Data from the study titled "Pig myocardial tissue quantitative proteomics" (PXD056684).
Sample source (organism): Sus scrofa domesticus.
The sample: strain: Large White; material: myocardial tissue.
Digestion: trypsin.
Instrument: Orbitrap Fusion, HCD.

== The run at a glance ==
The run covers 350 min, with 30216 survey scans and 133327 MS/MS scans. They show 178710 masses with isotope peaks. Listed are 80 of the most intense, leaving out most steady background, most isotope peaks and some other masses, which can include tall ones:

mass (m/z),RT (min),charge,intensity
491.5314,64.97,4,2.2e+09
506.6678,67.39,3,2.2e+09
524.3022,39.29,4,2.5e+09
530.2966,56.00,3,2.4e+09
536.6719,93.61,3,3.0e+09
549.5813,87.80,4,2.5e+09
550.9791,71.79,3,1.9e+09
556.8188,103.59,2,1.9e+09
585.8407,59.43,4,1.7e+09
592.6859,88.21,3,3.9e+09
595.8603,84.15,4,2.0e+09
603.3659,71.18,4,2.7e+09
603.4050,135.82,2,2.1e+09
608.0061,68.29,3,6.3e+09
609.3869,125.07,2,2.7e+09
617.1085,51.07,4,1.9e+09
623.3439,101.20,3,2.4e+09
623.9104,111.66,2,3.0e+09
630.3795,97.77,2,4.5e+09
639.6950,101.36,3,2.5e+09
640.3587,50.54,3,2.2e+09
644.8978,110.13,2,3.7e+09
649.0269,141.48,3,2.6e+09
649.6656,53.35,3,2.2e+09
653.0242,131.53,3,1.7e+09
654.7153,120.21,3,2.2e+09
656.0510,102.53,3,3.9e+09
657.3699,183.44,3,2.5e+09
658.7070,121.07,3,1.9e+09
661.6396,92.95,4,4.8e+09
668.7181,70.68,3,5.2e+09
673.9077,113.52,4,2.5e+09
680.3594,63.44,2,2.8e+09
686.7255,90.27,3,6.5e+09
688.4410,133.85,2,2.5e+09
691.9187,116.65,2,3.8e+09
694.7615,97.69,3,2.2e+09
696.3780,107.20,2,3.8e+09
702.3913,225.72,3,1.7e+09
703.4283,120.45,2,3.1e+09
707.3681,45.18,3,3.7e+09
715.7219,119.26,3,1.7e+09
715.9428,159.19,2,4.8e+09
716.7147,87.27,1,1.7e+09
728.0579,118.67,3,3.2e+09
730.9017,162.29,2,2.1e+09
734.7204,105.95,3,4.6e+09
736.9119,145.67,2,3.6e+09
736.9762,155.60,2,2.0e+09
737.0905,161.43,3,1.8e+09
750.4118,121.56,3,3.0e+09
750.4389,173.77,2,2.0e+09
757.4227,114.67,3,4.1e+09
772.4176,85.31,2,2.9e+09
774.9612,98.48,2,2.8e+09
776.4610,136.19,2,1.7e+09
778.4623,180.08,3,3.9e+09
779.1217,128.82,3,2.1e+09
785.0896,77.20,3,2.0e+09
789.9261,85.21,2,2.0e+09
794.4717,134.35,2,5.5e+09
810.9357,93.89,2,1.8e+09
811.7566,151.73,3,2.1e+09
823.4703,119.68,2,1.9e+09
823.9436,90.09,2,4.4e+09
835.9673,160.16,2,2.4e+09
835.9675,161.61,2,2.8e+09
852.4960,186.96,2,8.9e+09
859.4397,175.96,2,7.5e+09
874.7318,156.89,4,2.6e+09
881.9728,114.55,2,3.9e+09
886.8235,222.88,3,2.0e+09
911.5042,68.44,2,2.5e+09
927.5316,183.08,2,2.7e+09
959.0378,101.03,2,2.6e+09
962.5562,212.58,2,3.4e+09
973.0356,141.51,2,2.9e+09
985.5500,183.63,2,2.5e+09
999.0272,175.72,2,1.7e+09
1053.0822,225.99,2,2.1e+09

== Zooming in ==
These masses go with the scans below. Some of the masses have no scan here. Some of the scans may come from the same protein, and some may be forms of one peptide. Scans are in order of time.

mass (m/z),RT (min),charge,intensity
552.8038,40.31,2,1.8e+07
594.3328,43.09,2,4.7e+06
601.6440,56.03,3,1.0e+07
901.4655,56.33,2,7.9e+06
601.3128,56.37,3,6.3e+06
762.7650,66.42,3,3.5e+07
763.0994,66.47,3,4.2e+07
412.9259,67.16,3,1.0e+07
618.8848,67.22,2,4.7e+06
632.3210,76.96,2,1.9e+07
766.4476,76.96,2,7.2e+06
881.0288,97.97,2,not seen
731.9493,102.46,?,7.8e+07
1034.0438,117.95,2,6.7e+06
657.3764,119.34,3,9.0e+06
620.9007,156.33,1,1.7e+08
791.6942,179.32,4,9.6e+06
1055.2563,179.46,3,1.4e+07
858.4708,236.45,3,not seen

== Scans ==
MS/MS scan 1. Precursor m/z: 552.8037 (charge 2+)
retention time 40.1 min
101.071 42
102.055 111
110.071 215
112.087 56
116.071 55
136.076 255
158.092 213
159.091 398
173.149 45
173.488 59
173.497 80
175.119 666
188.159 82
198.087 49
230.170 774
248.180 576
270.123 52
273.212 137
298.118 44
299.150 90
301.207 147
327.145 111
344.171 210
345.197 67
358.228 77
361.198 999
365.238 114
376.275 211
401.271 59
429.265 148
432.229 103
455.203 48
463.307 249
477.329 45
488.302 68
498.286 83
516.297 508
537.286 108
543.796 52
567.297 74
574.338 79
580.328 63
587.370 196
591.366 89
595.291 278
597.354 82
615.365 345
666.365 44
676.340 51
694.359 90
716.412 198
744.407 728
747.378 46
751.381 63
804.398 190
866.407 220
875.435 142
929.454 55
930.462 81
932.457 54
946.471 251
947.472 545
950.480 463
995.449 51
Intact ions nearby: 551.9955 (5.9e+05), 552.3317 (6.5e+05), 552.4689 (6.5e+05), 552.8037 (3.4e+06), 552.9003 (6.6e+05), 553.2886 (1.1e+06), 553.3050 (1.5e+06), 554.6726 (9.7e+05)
Identified fragments: [(175.119, "y1 +R"), (361.198, "y2 +W"), (676.340, "y5 +SVE"), (747.378, "y6 +A"), (804.398, "y7 +G"), (301.207, "b1 +[+229.1629]-A"), (358.228, "b2 +G"), (429.265, "b3 +A"), (516.297, "b4 +S"), (615.365, "b5 +V"), (744.407, "b6 +E"), (158.092, "y1-17"), (344.171, "y2-17"), (498.286, "b4-18"), (597.354, "b5-18"), (273.212, "a1"), (401.271, "a3"), (488.302, "a4"), (587.370, "a5"), (716.412, "a6"), (543.796, "precursor-18^2"), (102.055, "immonium E"), (112.087, "immonium R-17"), (159.091, "immonium W"), (230.170, "cleaved tag")]
Shortlist:
1. [+229.1629]-AGASVEWR | near certain, 99%
From: non-specific serine/threonine protein kinase (A0A8D1NFF7)

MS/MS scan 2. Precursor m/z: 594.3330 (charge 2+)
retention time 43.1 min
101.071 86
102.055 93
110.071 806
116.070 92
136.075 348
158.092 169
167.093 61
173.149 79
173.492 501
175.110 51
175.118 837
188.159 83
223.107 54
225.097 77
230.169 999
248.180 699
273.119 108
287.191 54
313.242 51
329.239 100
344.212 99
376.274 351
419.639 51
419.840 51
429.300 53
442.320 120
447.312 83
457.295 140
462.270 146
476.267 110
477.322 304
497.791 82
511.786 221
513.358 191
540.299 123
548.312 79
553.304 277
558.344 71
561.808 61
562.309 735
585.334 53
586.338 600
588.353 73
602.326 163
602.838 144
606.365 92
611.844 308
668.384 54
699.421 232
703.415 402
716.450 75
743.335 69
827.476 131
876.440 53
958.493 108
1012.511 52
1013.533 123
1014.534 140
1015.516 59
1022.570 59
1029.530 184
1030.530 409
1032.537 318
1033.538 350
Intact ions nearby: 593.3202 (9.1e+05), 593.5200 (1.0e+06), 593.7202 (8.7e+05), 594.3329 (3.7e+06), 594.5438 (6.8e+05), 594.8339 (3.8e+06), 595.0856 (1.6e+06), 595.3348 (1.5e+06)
Identified fragments: [(175.118, "y1 +R"), (602.326, "y5"), (287.191, "b1 +[+229.1629]-G"), (344.212, "b2 +G"), (457.295, "b3 +L"), (586.338, "b4 +E"), (699.421, "b5 +L"), (827.476, "b6 +Q"), (1013.533, "b8 +AD"), (158.092, "y1-17"), (273.119, "y2-17"), (429.300, "a3"), (558.344, "a4"), (101.071, "immonium Q"), (102.055, "immonium E"), (230.169, "cleaved tag"), (1014.534, "b8 isotope")]
Shortlist:
1. [+229.1629]-GGLELQADR | near certain, 99%
From: non-specific serine/threonine protein kinase (A0A8D1NFF7)

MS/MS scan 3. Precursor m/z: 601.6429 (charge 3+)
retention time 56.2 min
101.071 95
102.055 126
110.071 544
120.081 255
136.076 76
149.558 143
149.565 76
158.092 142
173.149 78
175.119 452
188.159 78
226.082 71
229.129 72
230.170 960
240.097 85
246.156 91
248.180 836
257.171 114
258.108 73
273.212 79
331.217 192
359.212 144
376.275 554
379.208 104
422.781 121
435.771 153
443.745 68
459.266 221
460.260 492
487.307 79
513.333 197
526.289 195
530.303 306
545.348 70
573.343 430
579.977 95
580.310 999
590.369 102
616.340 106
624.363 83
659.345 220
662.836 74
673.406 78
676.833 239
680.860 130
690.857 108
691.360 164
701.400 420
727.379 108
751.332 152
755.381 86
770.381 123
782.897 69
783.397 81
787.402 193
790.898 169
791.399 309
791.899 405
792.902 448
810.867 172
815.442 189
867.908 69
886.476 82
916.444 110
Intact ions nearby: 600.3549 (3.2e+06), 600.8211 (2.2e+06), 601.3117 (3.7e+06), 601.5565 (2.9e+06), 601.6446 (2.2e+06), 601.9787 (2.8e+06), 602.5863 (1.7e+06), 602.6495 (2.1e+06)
Identified fragments: [(175.119, "y1 +R"), (246.156, "y2 +A"), (459.266, "y5 +GGV"), (530.303, "y6 +A"), (659.345, "y7 +E"), (787.402, "y8 +Q"), (916.444, "y9 +E"), (331.217, "b1 +[+229.1629]-T"), (460.260, "b2 +E"), (573.343, "b3 +L"), (701.400, "b4 +Q"), (815.442, "b5 +N"), (886.476, "b6 +A"), (158.092, "y1-17"), (229.129, "y2-17"), (770.381, "y8-17"), (662.836, "y13-18^2"), (545.348, "a3"), (673.406, "a4"), (240.097, "int(EAG-18)"), (258.108, "int(EAG)"), (101.071, "immonium Q"), (102.055, "immonium E"), (230.170, "cleaved tag")]
Shortlist:
1. [+229.1629]-TELQNAEQEAGGVAR isolated at M+1 | very likely, 90%
From: non-specific serine/threonine protein kinase (A0A8D1NFF7)

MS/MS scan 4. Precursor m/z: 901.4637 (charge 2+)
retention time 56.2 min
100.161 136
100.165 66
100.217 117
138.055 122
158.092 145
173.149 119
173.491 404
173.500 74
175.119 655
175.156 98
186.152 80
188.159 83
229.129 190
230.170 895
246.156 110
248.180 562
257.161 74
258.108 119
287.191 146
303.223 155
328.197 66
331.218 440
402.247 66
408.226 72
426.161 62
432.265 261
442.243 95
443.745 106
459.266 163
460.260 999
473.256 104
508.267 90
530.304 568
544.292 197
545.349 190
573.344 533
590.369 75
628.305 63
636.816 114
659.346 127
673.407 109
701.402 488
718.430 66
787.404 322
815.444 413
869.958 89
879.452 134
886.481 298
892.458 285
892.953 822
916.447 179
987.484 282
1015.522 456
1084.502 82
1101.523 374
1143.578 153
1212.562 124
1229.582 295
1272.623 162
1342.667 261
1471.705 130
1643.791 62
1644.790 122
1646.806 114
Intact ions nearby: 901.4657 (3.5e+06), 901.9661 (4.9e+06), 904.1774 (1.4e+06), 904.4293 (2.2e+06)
Identified fragments: [(175.119, "y1 +R"), (246.156, "y2 +A"), (402.247, "y4 +GV"), (459.266, "y5 +G"), (530.304, "y6 +A"), (659.346, "y7 +E"), (787.404, "y8 +Q"), (916.447, "y9 +E"), (987.484, "y10 +A"), (1101.523, "y11 +N"), (1229.582, "y12 +Q"), (1342.667, "y13 +L"), (1471.705, "y14 +E"), (331.218, "b1 +[+229.1629]-T"), (460.260, "b2 +E"), (573.344, "b3 +L"), (701.402, "b4 +Q"), (815.444, "b5 +N"), (886.481, "b6 +A"), (1015.522, "b7 +E"), (1143.578, "b8 +Q"), (1272.623, "b9 +E"), (158.092, "y1-17"), (229.129, "y2-17"), (328.197, "y3-17"), (1084.502, "y11-17"), (1212.562, "y12-17"), (303.223, "a1"), (432.265, "a2"), (545.349, "a3"), (673.407, "a4"), (892.458, "precursor-18^2"), (892.953, "precursor-17^2"), (258.108, "int(EQ)"), (230.170, "cleaved tag")]
Shortlist:
1. [+229.1629]-TELQNAEQEAGGVAR | near certain, 99%
From: non-specific serine/threonine protein kinase (A0A8D1NFF7)

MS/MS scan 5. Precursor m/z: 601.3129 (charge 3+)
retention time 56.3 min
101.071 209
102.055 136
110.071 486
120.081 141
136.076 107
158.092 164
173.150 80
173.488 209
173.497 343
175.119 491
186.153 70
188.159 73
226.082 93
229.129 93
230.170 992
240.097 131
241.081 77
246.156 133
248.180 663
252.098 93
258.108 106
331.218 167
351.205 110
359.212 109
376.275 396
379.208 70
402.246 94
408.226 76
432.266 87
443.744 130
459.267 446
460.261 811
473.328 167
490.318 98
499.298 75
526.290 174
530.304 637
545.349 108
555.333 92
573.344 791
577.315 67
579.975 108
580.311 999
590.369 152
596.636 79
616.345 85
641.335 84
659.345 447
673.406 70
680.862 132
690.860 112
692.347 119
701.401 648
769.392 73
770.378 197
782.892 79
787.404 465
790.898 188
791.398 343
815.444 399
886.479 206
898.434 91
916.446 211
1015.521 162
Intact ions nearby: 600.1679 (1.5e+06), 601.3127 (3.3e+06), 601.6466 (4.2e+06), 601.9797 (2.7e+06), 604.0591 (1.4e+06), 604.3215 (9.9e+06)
Same neutral mass as scan 4, at another charge and at about the same time. Recurring here: scan 4's y1, y2, y4, y5, y6, y7, y8 and y9.
Identified fragments: [(175.119, "y1 +R"), (246.156, "y2 +A"), (402.246, "y4 +GV"), (459.267, "y5 +G"), (530.304, "y6 +A"), (659.345, "y7 +E"), (787.404, "y8 +Q"), (916.446, "y9 +E"), (331.218, "b1 +[+229.1629]-T"), (460.261, "b2 +E"), (573.344, "b3 +L"), (701.401, "b4 +Q"), (815.444, "b5 +N"), (886.479, "b6 +A"), (1015.521, "b7 +E"), (158.092, "y1-17"), (229.129, "y2-17"), (641.335, "y7-18"), (769.392, "y8-18"), (770.378, "y8-17"), (898.434, "y9-18"), (555.333, "b3-18"), (432.266, "a2"), (545.349, "a3"), (673.406, "a4"), (240.097, "int(EQ-18)"), (258.108, "int(EQ)"), (101.071, "immonium Q"), (102.055, "immonium E"), (230.170, "cleaved tag")]
Shortlist:
1. [+229.1629]-TELQNAEQEAGGVAR | near certain, 99%
From: non-specific serine/threonine protein kinase (A0A8D1NFF7)

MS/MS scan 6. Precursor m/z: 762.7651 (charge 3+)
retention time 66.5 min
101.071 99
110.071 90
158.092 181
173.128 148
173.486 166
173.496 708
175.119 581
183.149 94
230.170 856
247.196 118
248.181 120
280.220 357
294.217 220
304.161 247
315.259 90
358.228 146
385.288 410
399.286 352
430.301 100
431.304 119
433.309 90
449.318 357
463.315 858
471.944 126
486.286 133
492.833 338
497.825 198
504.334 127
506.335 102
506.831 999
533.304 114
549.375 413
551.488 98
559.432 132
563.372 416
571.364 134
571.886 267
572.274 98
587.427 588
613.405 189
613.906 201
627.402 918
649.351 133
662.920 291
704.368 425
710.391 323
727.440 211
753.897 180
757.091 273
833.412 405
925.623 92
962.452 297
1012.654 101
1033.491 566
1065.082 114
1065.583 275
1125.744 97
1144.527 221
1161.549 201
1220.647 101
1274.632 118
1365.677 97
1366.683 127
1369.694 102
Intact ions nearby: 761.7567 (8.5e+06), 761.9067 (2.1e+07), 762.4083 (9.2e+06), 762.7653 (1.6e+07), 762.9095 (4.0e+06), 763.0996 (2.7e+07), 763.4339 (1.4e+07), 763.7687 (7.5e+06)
Identified fragments: [(175.119, "y1 +R"), (533.304, "y5"), (704.368, "y7 +GN"), (833.412, "y8 +E"), (962.452, "y9 +E"), (1033.491, "y10 +A"), (1161.549, "y11 +Q"), (1274.632, "y12 +L"), (587.427, "b1 +[+229.1629]-K[+229.1629]"), (294.217, "b1^2"), (399.286, "b3^2 +PL"), (925.623, "b4 +Q"), (463.315, "b4^2"), (1012.654, "b5 +S"), (506.831, "b5^2"), (1125.744, "b6 +L"), (563.372, "b6^2"), (627.402, "b7^2 +Q"), (662.920, "b8^2 +A"), (727.440, "b9^2 +E"), (158.092, "y1-17"), (1144.527, "y11-17"), (572.274, "y11-18^2"), (497.825, "b5-18^2"), (559.432, "a1"), (757.091, "precursor-17^3"), (101.071, "immonium Q"), (230.170, "cleaved tag")]
Shortlist:
1. [+229.1629]-K[+229.1629]PLQSLQAEEGNSASLR | near certain, 99%
From: non-specific serine/threonine protein kinase (A0A8D1NFF7)

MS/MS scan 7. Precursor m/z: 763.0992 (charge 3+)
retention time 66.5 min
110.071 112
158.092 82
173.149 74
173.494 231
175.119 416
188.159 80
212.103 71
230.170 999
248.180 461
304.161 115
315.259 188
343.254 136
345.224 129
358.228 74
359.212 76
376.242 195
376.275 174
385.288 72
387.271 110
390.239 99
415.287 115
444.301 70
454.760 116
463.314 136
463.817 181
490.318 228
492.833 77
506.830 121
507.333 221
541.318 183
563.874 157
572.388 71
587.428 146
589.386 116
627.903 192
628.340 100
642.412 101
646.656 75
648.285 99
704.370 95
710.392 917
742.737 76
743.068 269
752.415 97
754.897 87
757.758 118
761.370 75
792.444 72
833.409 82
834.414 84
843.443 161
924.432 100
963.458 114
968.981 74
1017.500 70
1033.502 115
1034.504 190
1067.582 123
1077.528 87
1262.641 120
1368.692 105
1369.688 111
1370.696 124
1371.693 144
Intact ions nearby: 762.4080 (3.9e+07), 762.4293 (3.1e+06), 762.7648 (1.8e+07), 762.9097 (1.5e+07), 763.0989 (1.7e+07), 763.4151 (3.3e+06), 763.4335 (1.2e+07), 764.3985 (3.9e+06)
Identified fragments: [(175.119, "y1 +R"), (704.370, "y7"), (833.409, "y8 +E"), (587.428, "b1 +[+229.1629]-K[+229.1629]"), (463.314, "b4^2 +PLQ"), (506.830, "b5^2 +S"), (158.092, "y1-17"), (230.170, "cleaved tag"), (463.817, "b4^2 isotope"), (507.333, "b5^2 isotope"), (834.414, "y8 isotope")]
Shortlist:
1. [+229.1629]-K[+229.1629]PLQSLQAEEGNSASLR isolated at M+1 | very likely, 90%
From: non-specific serine/threonine protein kinase (A0A8D1NFF7)

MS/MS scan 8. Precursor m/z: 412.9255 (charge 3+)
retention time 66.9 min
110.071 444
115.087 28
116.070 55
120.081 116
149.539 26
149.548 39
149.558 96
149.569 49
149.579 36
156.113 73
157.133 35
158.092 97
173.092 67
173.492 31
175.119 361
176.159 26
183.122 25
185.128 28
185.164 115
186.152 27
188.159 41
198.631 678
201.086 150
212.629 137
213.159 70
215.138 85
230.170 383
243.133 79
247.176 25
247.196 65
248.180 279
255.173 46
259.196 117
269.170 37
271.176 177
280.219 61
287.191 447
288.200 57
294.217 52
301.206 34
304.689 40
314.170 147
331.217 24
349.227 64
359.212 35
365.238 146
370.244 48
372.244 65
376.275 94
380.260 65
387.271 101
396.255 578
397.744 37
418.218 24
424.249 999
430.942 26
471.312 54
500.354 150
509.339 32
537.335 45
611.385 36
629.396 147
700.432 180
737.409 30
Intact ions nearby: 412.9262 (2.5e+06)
Identified fragments: [(175.119, "y1 +R"), (288.200, "y2 +L"), (387.271, "y3 +V"), (500.354, "y4 +L"), (629.396, "y5 +E"), (700.432, "y6 +A"), (287.191, "b1 +[+229.1629]-G"), (424.249, "b2 +H"), (212.629, "b2^2"), (537.335, "b3 +I"), (269.170, "b3^2"), (304.689, "b4^2 +A"), (737.409, "b5 +E"), (158.092, "y1-17"), (271.176, "y2-17"), (370.244, "y3-17"), (611.385, "y5-18"), (259.196, "a1"), (396.255, "a2"), (509.339, "a3"), (157.133, "int(IA-28)"), (173.092, "int(AE-28)"), (185.128, "int(IA)"), (185.164, "int(LV-28)"), (201.086, "int(AE)"), (213.159, "int(LV)"), (215.138, "int(EL-28)"), (243.133, "int(EL)"), (314.170, "int(IAE)"), (110.071, "immonium H"), (230.170, "cleaved tag")]
Shortlist:
1. [+229.1629]-GHIAELVLR | near certain, 99%
From: non-specific serine/threonine protein kinase (A0A8D1NFF7)

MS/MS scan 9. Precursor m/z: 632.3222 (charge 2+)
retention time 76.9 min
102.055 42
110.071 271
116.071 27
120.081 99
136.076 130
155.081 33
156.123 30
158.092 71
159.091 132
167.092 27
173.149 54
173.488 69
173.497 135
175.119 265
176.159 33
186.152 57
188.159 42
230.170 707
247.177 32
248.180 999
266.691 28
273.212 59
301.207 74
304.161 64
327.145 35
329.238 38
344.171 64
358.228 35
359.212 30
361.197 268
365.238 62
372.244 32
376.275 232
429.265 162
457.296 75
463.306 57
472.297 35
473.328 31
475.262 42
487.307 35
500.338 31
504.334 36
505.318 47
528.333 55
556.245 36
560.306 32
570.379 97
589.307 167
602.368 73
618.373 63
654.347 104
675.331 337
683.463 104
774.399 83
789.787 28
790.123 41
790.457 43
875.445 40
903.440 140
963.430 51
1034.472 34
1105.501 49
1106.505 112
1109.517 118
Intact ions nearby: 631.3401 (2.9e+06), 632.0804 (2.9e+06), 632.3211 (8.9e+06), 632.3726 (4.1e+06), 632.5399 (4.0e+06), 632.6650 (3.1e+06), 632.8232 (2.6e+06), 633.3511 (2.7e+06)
Identified fragments: [(175.119, "y1 +R"), (361.197, "y2 +W"), (589.307, "y4 +VE"), (963.430, "y8"), (301.207, "b1 +[+229.1629]-A"), (358.228, "b2 +G"), (429.265, "b3 +A"), (560.306, "b4 +M"), (675.331, "b5 +D"), (774.399, "b6 +V"), (903.440, "b7 +E"), (158.092, "y1-17"), (344.171, "y2-17"), (273.212, "a1"), (875.445, "a7"), (102.055, "immonium E"), (159.091, "immonium W"), (230.170, "cleaved tag")]
Shortlist:
1. [+229.1629]-AGAMDVEWR | near certain, 99%
From: non-specific serine/threonine protein kinase (A0A8D1NFF7)

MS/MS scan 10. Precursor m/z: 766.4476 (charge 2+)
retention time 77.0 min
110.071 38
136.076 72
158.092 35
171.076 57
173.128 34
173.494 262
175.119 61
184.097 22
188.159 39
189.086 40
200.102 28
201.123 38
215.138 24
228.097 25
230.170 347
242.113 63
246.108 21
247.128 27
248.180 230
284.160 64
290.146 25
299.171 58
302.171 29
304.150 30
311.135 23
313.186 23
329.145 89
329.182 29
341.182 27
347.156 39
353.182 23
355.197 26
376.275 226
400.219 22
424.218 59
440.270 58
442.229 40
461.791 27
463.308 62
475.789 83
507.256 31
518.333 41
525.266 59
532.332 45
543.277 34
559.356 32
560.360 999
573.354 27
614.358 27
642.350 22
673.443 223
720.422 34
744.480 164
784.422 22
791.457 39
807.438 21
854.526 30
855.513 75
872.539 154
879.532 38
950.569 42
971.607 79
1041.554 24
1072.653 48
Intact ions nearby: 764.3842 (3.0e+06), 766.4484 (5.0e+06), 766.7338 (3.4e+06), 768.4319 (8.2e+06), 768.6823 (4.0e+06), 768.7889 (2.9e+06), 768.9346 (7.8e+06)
Identified fragments: [(376.275, "y1 +K[+229.1629]"), (463.308, "y2 +S"), (560.360, "y3 +P"), (673.443, "y4 +L"), (744.480, "y5 +A"), (872.539, "y6 +Q"), (971.607, "y7 +V"), (1072.653, "y8 +T"), (189.086, "b2 +TS"), (347.156, "b4 +AS"), (854.526, "y6-18"), (855.513, "y6-17"), (171.076, "b2-18"), (242.113, "b3-18"), (329.145, "b4-18"), (442.229, "b5-18"), (543.277, "b6-18"), (642.350, "b7-18"), (173.128, "int(SL-28)"), (200.102, "int(QA)"), (201.123, "int(SL)"), (215.138, "int(LT)"), (228.097, "int(SAS-18)"), (246.108, "int(SAS)"), (284.160, "int(SLT-18)"), (299.171, "int(VQA)"), (302.171, "int(SLT)"), (313.186, "int(QAL)"), (329.182, "int(TVQ)"), (400.219, "int(TVQA)"), (230.170, "cleaved tag")]
Shortlist:
1. TSASLTVQALPSK[+229.1629] | near certain, 99%
From: non-specific serine/threonine protein kinase (A0A8D1NFF7)

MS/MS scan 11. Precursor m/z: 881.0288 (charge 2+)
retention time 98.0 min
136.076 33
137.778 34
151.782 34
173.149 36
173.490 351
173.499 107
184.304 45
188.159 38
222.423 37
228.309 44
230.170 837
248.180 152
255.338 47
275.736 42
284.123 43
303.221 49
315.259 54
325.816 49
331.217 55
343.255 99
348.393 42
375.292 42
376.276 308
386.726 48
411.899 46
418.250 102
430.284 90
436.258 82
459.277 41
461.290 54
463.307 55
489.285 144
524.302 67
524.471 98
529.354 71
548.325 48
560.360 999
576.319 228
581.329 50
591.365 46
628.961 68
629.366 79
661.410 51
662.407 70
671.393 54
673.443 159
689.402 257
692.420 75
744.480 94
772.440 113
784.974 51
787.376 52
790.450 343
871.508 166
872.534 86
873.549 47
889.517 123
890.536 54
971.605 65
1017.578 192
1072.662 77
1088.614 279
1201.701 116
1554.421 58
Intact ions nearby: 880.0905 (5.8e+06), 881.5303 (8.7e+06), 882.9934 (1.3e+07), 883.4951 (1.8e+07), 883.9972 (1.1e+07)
Against scan 10, the neutral mass is about 229.16 Da heavier. Shared peaks include that scan's y1, y2, y3, y4, y5, y6, y7 and y8. Moved by the same mass: that scan's b2 to 418.250, b4 to 576.319.
Identified fragments: [(376.276, "y1 +K[+229.1629]"), (463.307, "y2 +S"), (560.360, "y3 +P"), (673.443, "y4 +L"), (744.480, "y5 +A"), (872.534, "y6 +Q"), (971.605, "y7 +V"), (1072.662, "y8 +T"), (331.217, "b1 +[+229.1629]-T"), (418.250, "b2 +S"), (489.285, "b3 +A"), (576.319, "b4 +S"), (689.402, "b5 +L"), (790.450, "b6 +T"), (889.517, "b7 +V"), (1017.578, "b8 +Q"), (1088.614, "b9 +A"), (1201.701, "b10 +L"), (671.393, "b5-18"), (772.440, "b6-18"), (871.508, "b7-18"), (303.221, "a1"), (461.290, "a3"), (548.325, "a4"), (661.410, "a5"), (230.170, "cleaved tag")]
Shortlist:
1. [+229.1629]-TSASLTVQALPSK[+229.1629] | near certain, 99%
From: non-specific serine/threonine protein kinase (A0A8D1NFF7)

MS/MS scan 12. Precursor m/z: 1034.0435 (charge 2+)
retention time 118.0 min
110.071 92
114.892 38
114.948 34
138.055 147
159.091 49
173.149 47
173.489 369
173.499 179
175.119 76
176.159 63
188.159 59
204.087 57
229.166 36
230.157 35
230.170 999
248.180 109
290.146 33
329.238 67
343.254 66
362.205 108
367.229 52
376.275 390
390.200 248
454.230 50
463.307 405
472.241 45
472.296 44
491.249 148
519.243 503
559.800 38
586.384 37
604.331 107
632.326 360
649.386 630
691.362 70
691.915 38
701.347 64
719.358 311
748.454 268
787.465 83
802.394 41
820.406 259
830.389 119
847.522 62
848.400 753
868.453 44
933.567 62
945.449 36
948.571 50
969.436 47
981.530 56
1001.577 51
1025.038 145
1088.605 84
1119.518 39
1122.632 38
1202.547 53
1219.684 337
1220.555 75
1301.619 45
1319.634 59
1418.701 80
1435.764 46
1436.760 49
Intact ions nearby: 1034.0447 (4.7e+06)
Identified fragments: [(376.275, "y1 +K[+229.1629]"), (463.307, "y2 +S"), (649.386, "y3 +W"), (748.454, "y4 +V"), (847.522, "y5 +V"), (948.571, "y6 +T"), (1122.632, "y8 +SS"), (1219.684, "y9 +P"), (1435.764, "y11 +SE"), (390.200, "b1 +[+229.1629]-C[+57.0215]"), (519.243, "b2 +E"), (632.326, "b3 +L"), (719.358, "b4 +S"), (848.400, "b5 +E"), (945.449, "b6 +P"), (1119.518, "b8 +SS"), (1220.555, "b9 +T"), (1319.634, "b10 +V"), (1418.701, "b11 +V"), (701.347, "b4-18"), (830.389, "b5-18"), (1202.547, "b9-18"), (1301.619, "b10-18"), (362.205, "a1"), (491.249, "a2"), (604.331, "a3"), (691.362, "a4"), (820.406, "a5"), (1025.038, "precursor-18^2"), (472.241, "int(PSSTV)"), (159.091, "immonium W"), (230.170, "cleaved tag"), (1436.760, "y11 isotope")]
Shortlist:
1. [+229.1629]-C[+57.0215]ELSEPSSTVVWSK[+229.1629] | near certain, 99%
From: non-specific serine/threonine protein kinase (A0A8D1NFF7)

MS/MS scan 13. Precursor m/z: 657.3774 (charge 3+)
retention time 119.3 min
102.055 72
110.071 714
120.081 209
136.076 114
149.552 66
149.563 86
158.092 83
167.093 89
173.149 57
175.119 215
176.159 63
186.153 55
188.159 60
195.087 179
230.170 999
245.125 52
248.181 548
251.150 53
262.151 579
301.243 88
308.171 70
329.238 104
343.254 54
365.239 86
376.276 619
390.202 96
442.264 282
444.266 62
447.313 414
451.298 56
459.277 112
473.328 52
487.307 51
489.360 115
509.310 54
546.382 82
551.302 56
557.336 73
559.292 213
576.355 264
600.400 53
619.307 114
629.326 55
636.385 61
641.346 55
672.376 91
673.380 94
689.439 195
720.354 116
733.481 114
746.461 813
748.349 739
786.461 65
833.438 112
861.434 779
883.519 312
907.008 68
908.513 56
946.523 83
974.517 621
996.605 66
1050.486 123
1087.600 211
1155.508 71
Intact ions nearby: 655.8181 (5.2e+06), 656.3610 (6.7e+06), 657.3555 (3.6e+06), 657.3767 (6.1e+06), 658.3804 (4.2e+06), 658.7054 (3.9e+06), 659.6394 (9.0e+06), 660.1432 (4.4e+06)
Identified fragments: [(376.276, "y1 +K[+229.1629]"), (447.313, "y2 +A"), (576.355, "y3 +E"), (689.439, "y4 +L"), (746.461, "y5 +G"), (883.519, "y6 +H"), (442.264, "y6^2"), (996.605, "y7 +I"), (459.277, "b3 +[+229.1629]-GAT"), (619.307, "b4 +C[+57.0215]"), (748.349, "b5 +E"), (861.434, "b6 +L"), (974.517, "b7 +L"), (1087.600, "b8 +I"), (641.346, "b10^2 +HG"), (720.354, "a5"), (833.438, "a6"), (946.523, "a7"), (167.093, "int(HG-28)"), (195.087, "int(HG)"), (251.150, "int(IH)"), (308.171, "int(IHG)"), (102.055, "immonium E"), (110.071, "immonium H"), (230.170, "cleaved tag")]
Shortlist:
1. [+229.1629]-GATC[+57.0215]ELLIHGLEAK[+229.1629] | near certain, 99%
From: non-specific serine/threonine protein kinase (A0A8D1NFF7)

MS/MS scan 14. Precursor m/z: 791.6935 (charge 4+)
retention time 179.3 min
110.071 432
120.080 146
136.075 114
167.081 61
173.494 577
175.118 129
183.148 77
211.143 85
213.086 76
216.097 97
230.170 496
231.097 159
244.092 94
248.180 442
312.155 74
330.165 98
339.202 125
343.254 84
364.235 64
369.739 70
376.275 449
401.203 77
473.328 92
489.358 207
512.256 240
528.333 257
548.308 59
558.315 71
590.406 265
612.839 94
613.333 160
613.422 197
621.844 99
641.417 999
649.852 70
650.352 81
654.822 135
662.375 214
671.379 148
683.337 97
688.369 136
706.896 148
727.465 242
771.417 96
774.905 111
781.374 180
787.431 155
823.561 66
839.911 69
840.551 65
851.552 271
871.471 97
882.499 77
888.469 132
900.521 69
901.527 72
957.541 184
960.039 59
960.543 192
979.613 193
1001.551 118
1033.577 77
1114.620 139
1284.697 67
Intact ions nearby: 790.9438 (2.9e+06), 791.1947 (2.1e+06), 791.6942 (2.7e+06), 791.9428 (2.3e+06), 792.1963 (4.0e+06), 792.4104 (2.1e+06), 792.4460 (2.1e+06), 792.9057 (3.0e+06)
Identified fragments: [(376.275, "y1 +K[+229.1629]"), (489.358, "y2 +L"), (590.406, "y3 +T"), (727.465, "y4 +H"), (364.235, "y4^2"), (840.551, "y5 +I"), (1114.620, "y8 +GGC[+57.0215]"), (621.844, "y9^2 +Q"), (671.379, "y10^2 +V"), (706.896, "y11^2 +A"), (871.471, "y14^2 +TEV"), (343.254, "b1 +[+229.1629]-L"), (528.333, "b3 +QG"), (641.417, "b4 +L"), (851.552, "b6 +PL"), (979.613, "b7 +Q"), (612.839, "y9-18^2"), (613.333, "y9-17^2"), (662.375, "y10-18^2"), (613.422, "a4"), (823.561, "a6"), (787.431, "precursor-17^4"), (183.148, "int(LP-28)"), (211.143, "int(LP)"), (213.086, "int(TE-18)"), (216.097, "int(TN)"), (231.097, "int(TE)"), (244.092, "int(NE)"), (312.155, "int(EVT-18)"), (330.165, "int(EVT)"), (339.202, "int(PLQ)"), (401.203, "int(TEVA)"), (683.337, "int(PLQTNE)"), (110.071, "immonium H"), (230.170, "cleaved tag")]
Shortlist:
1. [+229.1629]-LQGLPLQTNEVTEVAVQGGC[+57.0215]IHTLK[+229.1629] | near certain, 99%
From: non-specific serine/threonine protein kinase (A0A8D1NFF7)

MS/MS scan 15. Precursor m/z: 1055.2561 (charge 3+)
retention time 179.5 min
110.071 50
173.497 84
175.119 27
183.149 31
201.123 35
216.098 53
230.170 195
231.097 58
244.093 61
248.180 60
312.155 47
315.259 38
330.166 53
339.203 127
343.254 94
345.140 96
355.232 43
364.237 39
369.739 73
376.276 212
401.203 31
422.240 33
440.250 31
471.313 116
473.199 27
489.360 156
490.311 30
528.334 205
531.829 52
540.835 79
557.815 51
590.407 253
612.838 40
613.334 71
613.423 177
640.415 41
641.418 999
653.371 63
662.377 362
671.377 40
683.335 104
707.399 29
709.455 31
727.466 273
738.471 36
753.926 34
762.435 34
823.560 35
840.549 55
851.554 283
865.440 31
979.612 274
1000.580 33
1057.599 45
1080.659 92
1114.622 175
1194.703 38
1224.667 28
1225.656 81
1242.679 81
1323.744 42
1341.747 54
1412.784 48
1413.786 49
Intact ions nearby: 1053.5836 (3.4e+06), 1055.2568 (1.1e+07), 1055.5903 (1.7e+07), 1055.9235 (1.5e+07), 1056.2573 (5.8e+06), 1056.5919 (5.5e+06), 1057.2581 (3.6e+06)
The same neutral mass as scan 14, at another charge and at about the same time. The peaks in common include scan 14's y1, y2, y3, y4, y4^2, y5, y8 and y10^2.
Identified fragments: [(376.276, "y1 +K[+229.1629]"), (489.360, "y2 +L"), (590.407, "y3 +T"), (727.466, "y4 +H"), (364.237, "y4^2"), (840.549, "y5 +I"), (1000.580, "y6 +C[+57.0215]"), (1057.599, "y7 +G"), (1114.622, "y8 +G"), (557.815, "y8^2"), (1242.679, "y9 +Q"), (1341.747, "y10 +V"), (671.377, "y10^2"), (1412.784, "y11 +A"), (343.254, "b1 +[+229.1629]-L"), (471.313, "b2 +Q"), (528.334, "b3 +G"), (641.418, "b4 +L"), (738.471, "b5 +P"), (851.554, "b6 +L"), (979.612, "b7 +Q"), (1080.659, "b8 +T"), (1194.703, "b9 +N"), (1323.744, "b10 +E"), (709.455, "y4-18"), (355.232, "y4-18^2"), (1224.667, "y9-18"), (1225.656, "y9-17"), (612.838, "y9-18^2"), (613.334, "y9-17^2"), (662.377, "y10-18^2"), (315.259, "a1"), (613.423, "a4"), (823.560, "a6"), (201.123, "int(VT)"), (216.098, "int(TN)"), (231.097, "int(TE)"), (244.093, "int(NE)"), (312.155, "int(EVT-18)"), (330.166, "int(EVT)"), (339.203, "int(PLQ)"), (345.140, "int(TNE)"), (401.203, "int(TEVA)"), (440.250, "int(PLQT)"), (473.199, "int(QTNE)"), (683.335, "int(PLQTNE)"), (110.071, "immonium H"), (230.170, "cleaved tag"), (1413.786, "y11 isotope")]
Shortlist:
1. [+229.1629]-LQGLPLQTNEVTEVAVQGGC[+57.0215]IHTLK[+229.1629] | near certain, 99%
From: non-specific serine/threonine protein kinase (A0A8D1NFF7)

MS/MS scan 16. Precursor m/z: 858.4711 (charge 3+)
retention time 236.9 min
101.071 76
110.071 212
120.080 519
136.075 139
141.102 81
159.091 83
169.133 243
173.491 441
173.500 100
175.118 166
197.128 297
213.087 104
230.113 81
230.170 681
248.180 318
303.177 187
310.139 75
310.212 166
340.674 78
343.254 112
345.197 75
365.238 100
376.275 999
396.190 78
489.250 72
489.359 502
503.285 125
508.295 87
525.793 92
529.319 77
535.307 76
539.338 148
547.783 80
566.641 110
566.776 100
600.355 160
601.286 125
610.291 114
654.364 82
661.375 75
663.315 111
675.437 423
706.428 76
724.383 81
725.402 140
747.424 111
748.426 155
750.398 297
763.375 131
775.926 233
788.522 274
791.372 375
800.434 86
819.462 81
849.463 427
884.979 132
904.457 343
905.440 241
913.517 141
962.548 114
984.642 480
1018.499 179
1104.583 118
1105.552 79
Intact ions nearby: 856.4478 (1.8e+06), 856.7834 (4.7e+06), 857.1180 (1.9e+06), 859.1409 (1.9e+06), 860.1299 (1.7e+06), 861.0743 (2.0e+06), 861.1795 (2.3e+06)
Identified fragments: [(376.275, "y1 +K[+229.1629]"), (489.359, "y2 +L"), (675.437, "y3 +W"), (788.522, "y4 +L"), (984.642, "y6 +PV"), (343.254, "b1 +[+229.1629]-L"), (503.285, "b2 +C[+57.0215]"), (663.315, "b3 +C[+57.0215]"), (791.372, "b4 +Q"), (904.457, "b5 +L"), (1018.499, "b6 +N"), (763.375, "a4"), (310.212, "int(PVL)"), (101.071, "immonium Q"), (159.091, "immonium W"), (230.170, "cleaved tag")]
Shortlist:
1. [+229.1629]-LC[+57.0215]C[+57.0215]QLNNSELGAPVLWLK[+229.1629] | near certain, 99%
From: non-specific serine/threonine protein kinase (A0A8D1NFF7)

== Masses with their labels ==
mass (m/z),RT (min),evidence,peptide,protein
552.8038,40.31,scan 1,[+229.1629]-AGASVEWR,non-specific serine/threonine protein kinase (A0A8D1NFF7)
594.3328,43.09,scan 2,[+229.1629]-GGLELQADR,non-specific serine/threonine protein kinase (A0A8D1NFF7)
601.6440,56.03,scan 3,[+229.1629]-TELQNAEQEAGGVAR isolated at M+1,non-specific serine/threonine protein kinase (A0A8D1NFF7)
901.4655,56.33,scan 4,[+229.1629]-TELQNAEQEAGGVAR,non-specific serine/threonine protein kinase (A0A8D1NFF7)
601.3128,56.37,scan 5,[+229.1629]-TELQNAEQEAGGVAR,non-specific serine/threonine protein kinase (A0A8D1NFF7)
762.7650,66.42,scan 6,[+229.1629]-K[+229.1629]PLQSLQAEEGNSASLR,non-specific serine/threonine protein kinase (A0A8D1NFF7)
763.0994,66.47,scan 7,[+229.1629]-K[+229.1629]PLQSLQAEEGNSASLR isolated at M+1,non-specific serine/threonine protein kinase (A0A8D1NFF7)
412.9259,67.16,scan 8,[+229.1629]-GHIAELVLR,non-specific serine/threonine protein kinase (A0A8D1NFF7)
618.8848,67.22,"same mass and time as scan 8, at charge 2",[+229.1629]-GHIAELVLR,non-specific serine/threonine protein kinase (A0A8D1NFF7)
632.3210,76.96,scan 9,[+229.1629]-AGAMDVEWR,non-specific serine/threonine protein kinase (A0A8D1NFF7)
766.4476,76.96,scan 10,TSASLTVQALPSK[+229.1629],non-specific serine/threonine protein kinase (A0A8D1NFF7)
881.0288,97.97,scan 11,[+229.1629]-TSASLTVQALPSK[+229.1629],non-specific serine/threonine protein kinase (A0A8D1NFF7)
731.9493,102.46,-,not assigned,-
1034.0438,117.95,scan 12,[+229.1629]-C[+57.0215]ELSEPSSTVVWSK[+229.1629],non-specific serine/threonine protein kinase (A0A8D1NFF7)
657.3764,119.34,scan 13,[+229.1629]-GATC[+57.0215]ELLIHGLEAK[+229.1629],non-specific serine/threonine protein kinase (A0A8D1NFF7)
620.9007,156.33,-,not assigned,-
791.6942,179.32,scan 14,[+229.1629]-LQGLPLQTNEVTEVAVQGGC[+57.0215]IHTLK[+229.1629],non-specific serine/threonine protein kinase (A0A8D1NFF7)
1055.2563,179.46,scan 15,[+229.1629]-LQGLPLQTNEVTEVAVQGGC[+57.0215]IHTLK[+229.1629],non-specific serine/threonine protein kinase (A0A8D1NFF7)
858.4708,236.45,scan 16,[+229.1629]-LC[+57.0215]C[+57.0215]QLNNSELGAPVLWLK[+229.1629],non-specific serine/threonine protein kinase (A0A8D1NFF7)

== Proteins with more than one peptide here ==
- Scans 1, 2, 3, 4, 5, 6, 7, 8, 9, 10, 11, 12, 13, 14, 15 and 16: 11 peptides of non-specific serine/threonine protein kinase (A0A8D1NFF7). These scans cover residues 4306-4318, 4461-4500, 4508-4516, 4576-4583, 4643-4675, 4692-4705 and 4756-4789 of its 7155 residues.